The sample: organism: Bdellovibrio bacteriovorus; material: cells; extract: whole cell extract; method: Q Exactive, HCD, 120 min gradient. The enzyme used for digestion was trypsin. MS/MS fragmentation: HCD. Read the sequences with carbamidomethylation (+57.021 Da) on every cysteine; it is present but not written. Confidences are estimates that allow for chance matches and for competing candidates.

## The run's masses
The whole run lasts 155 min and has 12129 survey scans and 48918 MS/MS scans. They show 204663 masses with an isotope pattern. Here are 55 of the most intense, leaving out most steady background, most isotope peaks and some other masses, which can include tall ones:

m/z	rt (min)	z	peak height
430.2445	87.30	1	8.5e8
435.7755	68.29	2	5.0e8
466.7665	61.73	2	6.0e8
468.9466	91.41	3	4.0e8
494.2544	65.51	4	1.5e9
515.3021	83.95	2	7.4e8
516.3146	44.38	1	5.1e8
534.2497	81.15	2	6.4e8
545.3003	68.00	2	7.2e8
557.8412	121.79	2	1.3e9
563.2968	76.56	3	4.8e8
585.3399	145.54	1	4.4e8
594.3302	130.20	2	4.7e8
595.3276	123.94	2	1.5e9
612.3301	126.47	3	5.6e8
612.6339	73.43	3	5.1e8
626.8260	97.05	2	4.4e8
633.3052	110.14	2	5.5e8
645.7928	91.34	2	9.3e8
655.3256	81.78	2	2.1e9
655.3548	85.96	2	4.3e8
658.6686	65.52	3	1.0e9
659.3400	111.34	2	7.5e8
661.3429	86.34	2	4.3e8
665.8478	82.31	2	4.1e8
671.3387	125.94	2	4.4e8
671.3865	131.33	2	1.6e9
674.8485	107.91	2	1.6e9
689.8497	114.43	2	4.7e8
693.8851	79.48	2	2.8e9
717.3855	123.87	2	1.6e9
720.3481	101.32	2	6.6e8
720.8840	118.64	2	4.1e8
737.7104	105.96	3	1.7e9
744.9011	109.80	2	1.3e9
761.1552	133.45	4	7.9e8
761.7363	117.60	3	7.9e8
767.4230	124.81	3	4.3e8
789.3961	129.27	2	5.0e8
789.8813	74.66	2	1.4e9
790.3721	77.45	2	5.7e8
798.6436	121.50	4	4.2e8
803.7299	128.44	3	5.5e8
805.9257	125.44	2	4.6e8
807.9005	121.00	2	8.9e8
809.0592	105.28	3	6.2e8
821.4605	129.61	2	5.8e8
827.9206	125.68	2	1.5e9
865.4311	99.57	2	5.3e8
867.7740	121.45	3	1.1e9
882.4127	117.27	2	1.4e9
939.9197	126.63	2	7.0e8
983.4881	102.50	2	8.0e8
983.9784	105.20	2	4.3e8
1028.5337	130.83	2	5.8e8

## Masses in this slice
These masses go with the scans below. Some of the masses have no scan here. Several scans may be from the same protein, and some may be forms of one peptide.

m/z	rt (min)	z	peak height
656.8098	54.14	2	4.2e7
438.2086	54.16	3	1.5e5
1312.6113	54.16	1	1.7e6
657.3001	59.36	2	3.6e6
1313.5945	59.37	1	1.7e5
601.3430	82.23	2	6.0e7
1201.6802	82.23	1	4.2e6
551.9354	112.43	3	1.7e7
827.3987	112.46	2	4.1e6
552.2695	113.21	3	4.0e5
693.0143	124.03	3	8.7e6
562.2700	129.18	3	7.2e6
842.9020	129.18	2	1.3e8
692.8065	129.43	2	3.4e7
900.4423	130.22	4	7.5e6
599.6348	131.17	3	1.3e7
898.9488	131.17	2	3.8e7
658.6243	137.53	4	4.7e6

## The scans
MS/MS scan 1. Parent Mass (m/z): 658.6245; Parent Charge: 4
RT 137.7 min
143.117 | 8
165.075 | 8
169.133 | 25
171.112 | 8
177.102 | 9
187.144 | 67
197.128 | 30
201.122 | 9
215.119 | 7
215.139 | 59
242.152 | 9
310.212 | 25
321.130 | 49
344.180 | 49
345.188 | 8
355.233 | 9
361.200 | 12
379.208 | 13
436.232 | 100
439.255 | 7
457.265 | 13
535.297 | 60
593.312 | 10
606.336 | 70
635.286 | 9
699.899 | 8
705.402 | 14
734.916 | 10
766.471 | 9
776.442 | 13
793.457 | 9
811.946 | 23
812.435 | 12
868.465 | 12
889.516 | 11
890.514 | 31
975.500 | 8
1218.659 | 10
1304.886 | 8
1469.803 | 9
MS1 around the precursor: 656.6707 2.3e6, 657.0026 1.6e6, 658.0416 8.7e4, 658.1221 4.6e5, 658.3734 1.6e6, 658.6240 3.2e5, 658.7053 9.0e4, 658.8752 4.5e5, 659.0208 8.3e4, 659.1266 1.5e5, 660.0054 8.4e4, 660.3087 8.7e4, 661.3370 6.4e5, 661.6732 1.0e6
Best candidate: TLELPVLIQPGLHDDVLAVAVGFGR with an M+2 precursor - 0.99
Protein: Molybdopterin oxidoreductase, iron-sulfur binding subunit (hmoA, Q6MML9)
Assigned peaks: {"143.117": "int. GL-CO", "171.112": "int. GL", "187.144": "a2", "197.128": "b2-H2O", "215.139": "b2", "242.152": "int. IQ", "310.212": "int. LPV", "344.180": "b3", "355.233": "int. LIQ", "361.200": "y3-H2O", "379.208": "y3", "436.232": "y4", "439.255": "b4-H2O", "457.265": "b4", "535.297": "y5", "606.336": "y6", "705.402": "y7", "766.471": "b7", "776.442": "y8", "811.946": "y16^2", "812.435": "b15-H2O^2", "889.516": "y9", "890.514": "y9 13C", "1218.659": "y12"}

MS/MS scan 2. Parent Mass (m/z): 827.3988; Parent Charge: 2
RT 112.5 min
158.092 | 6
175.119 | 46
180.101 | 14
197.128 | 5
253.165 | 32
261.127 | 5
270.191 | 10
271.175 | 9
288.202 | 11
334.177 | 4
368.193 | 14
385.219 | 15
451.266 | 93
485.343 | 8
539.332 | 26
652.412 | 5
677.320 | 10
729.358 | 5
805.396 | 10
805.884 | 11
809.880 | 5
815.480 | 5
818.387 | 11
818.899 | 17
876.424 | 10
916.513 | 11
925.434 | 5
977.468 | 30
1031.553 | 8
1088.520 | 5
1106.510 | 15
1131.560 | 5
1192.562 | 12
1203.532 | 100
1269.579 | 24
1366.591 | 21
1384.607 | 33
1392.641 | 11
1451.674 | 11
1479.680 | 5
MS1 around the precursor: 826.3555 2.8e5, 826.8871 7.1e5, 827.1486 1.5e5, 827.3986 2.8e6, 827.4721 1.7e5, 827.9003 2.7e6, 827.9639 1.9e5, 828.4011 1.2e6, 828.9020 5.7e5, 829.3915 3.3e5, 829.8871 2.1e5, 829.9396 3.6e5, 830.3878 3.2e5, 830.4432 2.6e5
Best candidate: LRDYETFYDYLR - 0.99
Protein: Molybdopterin oxidoreductase, iron-sulfur binding subunit (hmoA, Q6MML9)
Assigned peaks: {"158.092": "y1-NH3", "175.119": "y1", "253.165": "b2-NH3", "270.191": "b2", "271.175": "y2-NH3", "288.202": "y2", "368.193": "b3-NH3", "385.219": "b3", "451.266": "y3", "677.320": "b5", "729.358": "y5", "818.387": "prec-H2O^2", "876.424": "y6", "925.434": "b7", "977.468": "y7", "1088.520": "b8", "1106.510": "y8", "1203.532": "b9", "1269.579": "y9", "1366.591": "b10", "1384.607": "y10", "1451.674": "a11", "1479.680": "b11"}

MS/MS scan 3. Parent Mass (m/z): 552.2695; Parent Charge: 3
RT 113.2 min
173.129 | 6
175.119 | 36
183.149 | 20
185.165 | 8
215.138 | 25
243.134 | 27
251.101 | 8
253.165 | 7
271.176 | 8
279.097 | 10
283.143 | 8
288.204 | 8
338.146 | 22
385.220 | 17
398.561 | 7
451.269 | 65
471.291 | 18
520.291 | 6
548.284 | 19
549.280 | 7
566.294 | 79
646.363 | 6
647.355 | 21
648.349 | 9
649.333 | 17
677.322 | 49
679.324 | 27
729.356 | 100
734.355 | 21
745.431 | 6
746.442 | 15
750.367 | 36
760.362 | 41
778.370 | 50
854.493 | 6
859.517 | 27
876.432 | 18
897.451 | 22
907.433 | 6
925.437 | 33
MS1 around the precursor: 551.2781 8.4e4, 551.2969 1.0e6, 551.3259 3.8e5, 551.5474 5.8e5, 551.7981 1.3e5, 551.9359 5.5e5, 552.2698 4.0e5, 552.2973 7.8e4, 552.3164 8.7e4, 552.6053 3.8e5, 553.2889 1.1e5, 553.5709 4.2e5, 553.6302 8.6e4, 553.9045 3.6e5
Best candidate: LRDYETFYDYLR with an M+1 precursor - 0.99
Protein: Molybdopterin oxidoreductase, iron-sulfur binding subunit (hmoA, Q6MML9)
Assigned peaks: {"175.119": "y1", "251.101": "int. DY-CO", "253.165": "b2-NH3", "271.176": "y2-NH3", "279.097": "int. DY", "288.204": "y2", "385.220": "b3", "451.269": "y3", "520.291": "a4", "548.284": "b4", "566.294": "y4", "649.333": "a5", "677.322": "b5", "729.356": "y5", "760.362": "b6-H2O", "778.370": "b6", "876.432": "y6", "897.451": "a7", "907.433": "b7-H2O", "925.437": "b7"}

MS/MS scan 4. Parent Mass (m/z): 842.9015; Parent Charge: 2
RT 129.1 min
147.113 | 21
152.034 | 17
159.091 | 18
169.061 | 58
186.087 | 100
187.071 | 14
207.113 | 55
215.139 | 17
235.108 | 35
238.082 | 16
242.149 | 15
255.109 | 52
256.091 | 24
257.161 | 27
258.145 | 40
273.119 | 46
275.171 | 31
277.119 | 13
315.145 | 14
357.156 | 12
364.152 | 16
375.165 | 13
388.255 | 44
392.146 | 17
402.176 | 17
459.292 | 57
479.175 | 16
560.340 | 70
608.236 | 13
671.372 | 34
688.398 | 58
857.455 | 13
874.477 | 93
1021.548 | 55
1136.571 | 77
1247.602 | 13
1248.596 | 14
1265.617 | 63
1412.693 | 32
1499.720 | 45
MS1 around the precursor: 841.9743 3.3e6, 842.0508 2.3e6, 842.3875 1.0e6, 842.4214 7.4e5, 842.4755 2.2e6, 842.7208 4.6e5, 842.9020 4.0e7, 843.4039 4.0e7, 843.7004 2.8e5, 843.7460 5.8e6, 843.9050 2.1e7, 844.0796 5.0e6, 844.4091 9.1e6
Best candidate: GQSFEDFWQTALQK - 0.99
Protein: Molybdopterin oxidoreductase, iron-sulfur binding subunit (hmoA, Q6MML9)
Assigned peaks: {"147.113": "y1", "159.091": "Imm-W", "169.061": "b2-NH3", "186.087": "b2", "207.113": "int. SF-CO", "235.108": "int. SF", "242.149": "int. LQ", "255.109": "b3-H2O", "256.091": "b3-NH3", "257.161": "y2-H2O", "258.145": "y2-NH3", "273.119": "b3", "275.171": "y2", "277.119": "int. FE", "315.145": "int. WQ", "364.152": "int. SFE", "388.255": "y3", "392.146": "int. FED", "402.176": "b4-H2O", "459.292": "y4", "479.175": "int. SFED", "560.340": "y5", "671.372": "y6-NH3", "688.398": "y6", "857.455": "y7-NH3", "874.477": "y7", "1021.548": "y8", "1136.571": "y9", "1247.602": "y10-H2O", "1248.596": "y10-NH3", "1265.617": "y10", "1412.693": "y11", "1499.720": "y12"}

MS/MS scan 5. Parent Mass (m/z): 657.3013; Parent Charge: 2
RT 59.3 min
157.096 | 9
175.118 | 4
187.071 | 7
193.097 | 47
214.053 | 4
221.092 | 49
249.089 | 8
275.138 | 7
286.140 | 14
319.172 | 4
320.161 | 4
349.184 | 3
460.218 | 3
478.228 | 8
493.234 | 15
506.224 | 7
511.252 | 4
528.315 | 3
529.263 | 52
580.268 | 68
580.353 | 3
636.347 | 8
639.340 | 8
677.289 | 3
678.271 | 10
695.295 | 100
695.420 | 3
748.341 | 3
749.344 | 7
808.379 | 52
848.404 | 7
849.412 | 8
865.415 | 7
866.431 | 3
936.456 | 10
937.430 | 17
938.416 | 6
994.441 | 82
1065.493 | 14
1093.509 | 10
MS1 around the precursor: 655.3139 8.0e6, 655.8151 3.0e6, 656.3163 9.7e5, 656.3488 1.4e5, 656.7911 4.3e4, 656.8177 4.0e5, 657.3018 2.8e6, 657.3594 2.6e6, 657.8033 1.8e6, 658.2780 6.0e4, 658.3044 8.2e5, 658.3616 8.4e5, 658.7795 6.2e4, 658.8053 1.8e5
Best candidate: GYVGEIN[+0.9840]SGSSSR - 0.99
Protein: Molybdopterin oxidoreductase, iron-sulfur binding subunit (hmoA, Q6MML9)
Assigned peaks: {"157.096": "int. VG", "175.118": "y1", "187.071": "int. GE", "193.097": "a2", "221.092": "b2", "286.140": "int. VGE", "320.161": "b3", "349.184": "y3", "478.228": "a5", "493.234": "y5", "506.224": "b5", "580.268": "y6", "677.289": "y7-H2O", "678.271": "y7-NH3", "695.295": "y7", "808.379": "y8", "937.430": "y9", "994.441": "y10", "1093.509": "y11"}

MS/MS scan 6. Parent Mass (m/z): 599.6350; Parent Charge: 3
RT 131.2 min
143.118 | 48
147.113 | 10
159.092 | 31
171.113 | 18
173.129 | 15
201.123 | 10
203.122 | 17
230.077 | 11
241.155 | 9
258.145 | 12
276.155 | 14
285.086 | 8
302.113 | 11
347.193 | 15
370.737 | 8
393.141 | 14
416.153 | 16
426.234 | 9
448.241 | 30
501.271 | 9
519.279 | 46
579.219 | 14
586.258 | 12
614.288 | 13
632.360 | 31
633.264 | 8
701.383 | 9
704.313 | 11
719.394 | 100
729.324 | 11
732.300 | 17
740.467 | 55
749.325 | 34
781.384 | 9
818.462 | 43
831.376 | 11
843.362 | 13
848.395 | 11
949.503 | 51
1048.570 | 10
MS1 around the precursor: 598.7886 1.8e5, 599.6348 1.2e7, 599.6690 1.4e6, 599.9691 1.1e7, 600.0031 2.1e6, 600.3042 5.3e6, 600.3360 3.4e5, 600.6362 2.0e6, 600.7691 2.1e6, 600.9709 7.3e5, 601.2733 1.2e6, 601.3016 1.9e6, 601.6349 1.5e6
Best candidate: AVWDNYVMVSLATAEK - 0.99
Protein: Molybdopterin oxidoreductase, iron-sulfur binding subunit (hmoA, Q6MML9)
Assigned peaks: {"143.118": "a2", "147.113": "y1", "159.092": "Imm-W", "171.113": "b2", "173.129": "int. SL-CO", "201.123": "int. SL", "230.077": "int. DN", "258.145": "y2-H2O", "276.155": "y2", "302.113": "int. WD", "347.193": "y3", "393.141": "int. DNY", "448.241": "y4", "501.271": "y5-H2O", "519.279": "y5", "579.219": "int. WDNY", "586.258": "b5", "632.360": "y6", "701.383": "y7-H2O", "719.394": "y7", "732.300": "b6-NH3", "749.325": "b6", "818.462": "y8", "831.376": "b7-NH3", "848.395": "b7", "949.503": "y9", "1048.570": "y10"}

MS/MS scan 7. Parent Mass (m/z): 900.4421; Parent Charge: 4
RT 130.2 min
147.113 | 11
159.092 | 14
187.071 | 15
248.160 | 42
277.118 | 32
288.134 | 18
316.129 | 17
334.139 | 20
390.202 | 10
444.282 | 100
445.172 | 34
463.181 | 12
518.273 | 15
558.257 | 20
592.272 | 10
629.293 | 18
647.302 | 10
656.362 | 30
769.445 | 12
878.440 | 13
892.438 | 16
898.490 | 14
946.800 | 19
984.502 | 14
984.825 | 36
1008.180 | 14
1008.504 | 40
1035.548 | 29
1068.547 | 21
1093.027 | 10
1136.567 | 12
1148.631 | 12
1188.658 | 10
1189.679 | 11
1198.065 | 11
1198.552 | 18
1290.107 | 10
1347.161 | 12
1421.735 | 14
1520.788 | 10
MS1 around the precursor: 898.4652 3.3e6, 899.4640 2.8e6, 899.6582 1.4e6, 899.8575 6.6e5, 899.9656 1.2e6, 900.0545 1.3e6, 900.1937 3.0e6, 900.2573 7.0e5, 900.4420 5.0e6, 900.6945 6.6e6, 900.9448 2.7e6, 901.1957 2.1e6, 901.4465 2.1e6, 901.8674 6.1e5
Best candidate: EGFELALYSTSQHGDGSLANVSWLHELPDPVTK with an M+1 precursor - 0.80; EGFELALYSTSQHGDGSLAN[+0.9840]VSWLHELPDPVTK - 0.05; something unlisted - 0.15
Protein: Molybdopterin oxidoreductase, iron-sulfur binding subunit (hmoA, Q6MML9)
Assigned peaks, assuming the first: {"147.113": "y1", "159.092": "Imm-W", "187.071": "b2", "248.160": "y2", "277.118": "int. FE", "316.129": "b3-H2O", "334.139": "b3", "390.202": "int. FEL", "444.282": "y4", "445.172": "b4-H2O", "463.181": "b4", "518.273": "y9^2", "558.257": "b5-H2O", "629.293": "b6-H2O", "647.302": "b6", "656.362": "y6", "769.445": "y7", "892.438": "y25^3", "898.490": "y8", "946.800": "y26^3", "984.502": "y27^3", "1008.180": "y28^3", "1035.548": "y9", "1136.567": "y21^2", "1148.631": "y10", "1198.552": "b11", "1421.735": "y12", "1520.788": "y13"}

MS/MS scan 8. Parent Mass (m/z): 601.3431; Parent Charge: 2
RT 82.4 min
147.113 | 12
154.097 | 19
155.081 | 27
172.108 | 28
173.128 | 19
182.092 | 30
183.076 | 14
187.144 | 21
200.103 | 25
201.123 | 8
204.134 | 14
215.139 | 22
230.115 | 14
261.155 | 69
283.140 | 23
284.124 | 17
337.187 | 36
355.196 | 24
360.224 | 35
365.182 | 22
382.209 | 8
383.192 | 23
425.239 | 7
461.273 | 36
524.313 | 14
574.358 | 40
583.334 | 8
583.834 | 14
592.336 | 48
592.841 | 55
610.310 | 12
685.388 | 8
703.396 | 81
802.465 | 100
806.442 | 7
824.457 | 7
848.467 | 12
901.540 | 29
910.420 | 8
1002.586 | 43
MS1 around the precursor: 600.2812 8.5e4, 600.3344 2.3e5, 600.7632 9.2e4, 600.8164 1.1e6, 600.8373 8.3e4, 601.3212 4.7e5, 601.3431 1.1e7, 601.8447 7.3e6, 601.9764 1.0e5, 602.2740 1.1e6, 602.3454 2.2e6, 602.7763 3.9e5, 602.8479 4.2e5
Best candidate: QATVVELTVGGK - 0.99
Protein: Molybdopterin oxidoreductase, iron-sulfur binding subunit (hmoA, Q6MML9)
Assigned peaks: {"147.113": "y1", "172.108": "a2", "173.128": "int. TV-CO", "182.092": "b2-H2O", "183.076": "b2-NH3", "187.144": "int. LT-CO", "200.103": "b2", "201.123": "int. TV", "204.134": "y2", "215.139": "int. LT", "261.155": "y3", "283.140": "b3-H2O", "284.124": "b3-NH3", "360.224": "y4", "382.209": "b4-H2O", "383.192": "b4-NH3", "461.273": "y5", "574.358": "y6", "592.336": "prec-H2O^2", "592.841": "prec-H2O^2 13C", "685.388": "y7-H2O", "703.396": "y7", "802.465": "y8", "824.457": "b8-H2O", "901.540": "y9", "1002.586": "y10"}

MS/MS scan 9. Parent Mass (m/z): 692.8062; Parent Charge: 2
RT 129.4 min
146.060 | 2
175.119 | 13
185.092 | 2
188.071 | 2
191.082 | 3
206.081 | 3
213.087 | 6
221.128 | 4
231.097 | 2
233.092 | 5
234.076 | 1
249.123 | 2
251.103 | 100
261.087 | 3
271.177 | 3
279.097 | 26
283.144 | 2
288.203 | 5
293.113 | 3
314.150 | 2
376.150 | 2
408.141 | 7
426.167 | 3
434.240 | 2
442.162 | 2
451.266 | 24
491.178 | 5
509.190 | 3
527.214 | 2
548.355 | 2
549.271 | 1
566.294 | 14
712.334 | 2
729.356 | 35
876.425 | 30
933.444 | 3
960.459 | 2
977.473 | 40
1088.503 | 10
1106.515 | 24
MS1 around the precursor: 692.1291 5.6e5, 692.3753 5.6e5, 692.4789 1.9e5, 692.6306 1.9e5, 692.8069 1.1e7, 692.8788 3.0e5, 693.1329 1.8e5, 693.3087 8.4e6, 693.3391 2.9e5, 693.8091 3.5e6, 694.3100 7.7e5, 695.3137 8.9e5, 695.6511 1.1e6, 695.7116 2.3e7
Relative to scan 2, the neutral mass is about 269.19 Da lighter. Recurring here: that scan's y1, y2, y3, y5, y6, y7 and y8. Moved by the same mass: that scan's b5 to 408.141 (b3 here).
Best candidate: DYETFYDYLR - 0.99
Protein: Molybdopterin oxidoreductase, iron-sulfur binding subunit (hmoA, Q6MML9)
Assigned peaks: {"175.119": "y1", "213.087": "int. ET-H2O", "221.128": "int. TF-CO", "231.097": "int. ET", "249.123": "int. TF", "251.103": "a2", "261.087": "b2-H2O", "271.177": "y2-NH3", "279.097": "b2", "288.203": "y2", "293.113": "int. YE", "408.141": "b3", "426.167": "int. FYD", "434.240": "y3-NH3", "442.162": "int. YDY", "451.266": "y3", "491.178": "b4-H2O", "509.190": "b4", "527.214": "int. TFYD", "549.271": "y4-NH3", "566.294": "y4", "712.334": "y5-NH3", "729.356": "y5", "876.425": "y6", "977.473": "y7", "1088.503": "y8-H2O", "1106.515": "y8"}

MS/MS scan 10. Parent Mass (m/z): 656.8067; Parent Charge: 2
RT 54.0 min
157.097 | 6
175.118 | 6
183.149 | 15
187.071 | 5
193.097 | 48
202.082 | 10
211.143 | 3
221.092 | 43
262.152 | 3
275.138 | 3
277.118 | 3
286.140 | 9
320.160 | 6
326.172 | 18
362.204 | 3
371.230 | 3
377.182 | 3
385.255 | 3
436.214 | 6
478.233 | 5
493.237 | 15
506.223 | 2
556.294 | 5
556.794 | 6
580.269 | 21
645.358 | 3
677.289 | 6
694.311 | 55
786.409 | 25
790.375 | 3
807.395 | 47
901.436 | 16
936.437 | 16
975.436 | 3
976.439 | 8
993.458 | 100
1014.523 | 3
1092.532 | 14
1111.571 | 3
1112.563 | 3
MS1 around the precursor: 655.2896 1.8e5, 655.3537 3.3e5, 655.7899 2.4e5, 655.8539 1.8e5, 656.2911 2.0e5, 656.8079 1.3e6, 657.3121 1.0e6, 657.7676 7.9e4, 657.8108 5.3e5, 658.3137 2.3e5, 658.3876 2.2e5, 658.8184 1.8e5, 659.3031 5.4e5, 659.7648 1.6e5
Compared with scan 5, this peptide measures about 0.99 Da lighter. The peaks in common include that scan's b2, b3, b5, y1, y5 and y6. Moved by the same mass: scan 5's y7 to 694.311, y8 to 807.395, y9 to 936.437, y10 to 993.458, y11 to 1092.532.
Best candidate: GYVGEINSGSSSR - 0.90
Protein: Molybdopterin oxidoreductase, iron-sulfur binding subunit (hmoA, Q6MML9)
Assigned peaks: {"157.097": "int. VG", "175.118": "y1", "187.071": "int. GE", "193.097": "a2", "221.092": "b2", "262.152": "y2", "286.140": "int. VGE", "320.160": "b3", "377.182": "b4", "436.214": "y4", "493.237": "y5", "506.223": "b5", "580.269": "y6", "677.289": "y7-NH3", "694.311": "y7", "790.375": "y8-NH3", "807.395": "y8", "936.437": "y9", "976.439": "y10-NH3", "993.458": "y10", "1092.532": "y11"}
Probable co-eluting peptide: SNPIDPNNVNTK, charge 2, m/z 656.83; its peaks: b2 202.082, y3 362.204, y7 786.409, y8 901.436, y9 1014.523, y10 1111.571

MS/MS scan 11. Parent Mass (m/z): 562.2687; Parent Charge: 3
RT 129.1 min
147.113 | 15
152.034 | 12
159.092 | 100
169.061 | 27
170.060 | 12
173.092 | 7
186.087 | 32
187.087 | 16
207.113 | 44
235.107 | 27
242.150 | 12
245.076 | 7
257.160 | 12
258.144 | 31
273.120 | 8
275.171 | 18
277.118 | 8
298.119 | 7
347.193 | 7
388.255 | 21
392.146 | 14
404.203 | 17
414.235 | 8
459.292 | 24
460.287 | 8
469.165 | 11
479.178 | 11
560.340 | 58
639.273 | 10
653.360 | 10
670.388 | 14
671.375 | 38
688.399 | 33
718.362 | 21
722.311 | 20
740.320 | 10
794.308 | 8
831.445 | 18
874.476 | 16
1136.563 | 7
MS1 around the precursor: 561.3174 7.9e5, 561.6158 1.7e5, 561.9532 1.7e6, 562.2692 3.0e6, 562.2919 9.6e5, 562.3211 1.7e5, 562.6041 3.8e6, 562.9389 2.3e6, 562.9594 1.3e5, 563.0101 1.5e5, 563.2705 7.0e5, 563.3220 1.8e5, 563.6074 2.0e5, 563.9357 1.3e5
The same neutral mass as scan 4, at another charge and at about the same time. The peaks in common include that scan's y1, y2, y3, y4, y5, y6, y7 and y9.
Best candidate: GQSFEDFWQTALQK - 0.99
Protein: Molybdopterin oxidoreductase, iron-sulfur binding subunit (hmoA, Q6MML9)
Assigned peaks: {"147.113": "y1", "159.092": "Imm-W", "169.061": "b2-NH3", "173.092": "int. TA", "186.087": "b2", "207.113": "int. SF-CO", "235.107": "int. SF", "242.150": "int. LQ", "245.076": "int. ED", "257.160": "y2-H2O", "258.144": "y2-NH3", "273.120": "b3", "275.171": "y2", "277.118": "int. FE", "388.255": "y3", "392.146": "int. FED", "414.235": "int. QTAL", "459.292": "y4", "479.178": "int. SFED", "560.340": "y5", "670.388": "y6-H2O", "671.375": "y6-NH3", "688.399": "y6", "874.476": "y7", "1136.563": "y9"}

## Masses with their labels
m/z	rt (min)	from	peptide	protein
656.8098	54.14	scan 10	GYVGEINSGSSSR	hmoA
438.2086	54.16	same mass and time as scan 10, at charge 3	GYVGEINSGSSSR	hmoA
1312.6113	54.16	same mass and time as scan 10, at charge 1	GYVGEINSGSSSR	hmoA
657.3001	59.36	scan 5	GYVGEIN[+0.9840]SGSSSR	hmoA
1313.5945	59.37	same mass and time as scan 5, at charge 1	GYVGEIN[+0.9840]SGSSSR	hmoA
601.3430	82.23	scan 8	QATVVELTVGGK	hmoA
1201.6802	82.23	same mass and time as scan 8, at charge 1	QATVVELTVGGK	hmoA
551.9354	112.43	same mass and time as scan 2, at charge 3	LRDYETFYDYLR	hmoA
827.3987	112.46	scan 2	LRDYETFYDYLR	hmoA
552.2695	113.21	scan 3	LRDYETFYDYLR with an M+1 precursor	hmoA
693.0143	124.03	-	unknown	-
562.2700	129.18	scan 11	GQSFEDFWQTALQK	hmoA
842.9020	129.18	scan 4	GQSFEDFWQTALQK	hmoA
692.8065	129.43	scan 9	DYETFYDYLR	hmoA
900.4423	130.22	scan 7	EGFELALYSTSQHGDGSLANVSWLHELPDPVTK with an M+1 precursor (modification uncertain)	hmoA
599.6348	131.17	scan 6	AVWDNYVMVSLATAEK	hmoA
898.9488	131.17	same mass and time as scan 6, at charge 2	AVWDNYVMVSLATAEK	hmoA
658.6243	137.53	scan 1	TLELPVLIQPGLHDDVLAVAVGFGR with an M+2 precursor	hmoA

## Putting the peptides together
- Scans 1, 2, 3, 4, 5, 6, 7, 8, 9, 10 and 11: 8 peptides of Molybdopterin oxidoreductase, iron-sulfur binding subunit (hmoA, Q6MML9). These scans cover residues 535-546, 560-586, 603-651 and 656-692 of its 1033 residues.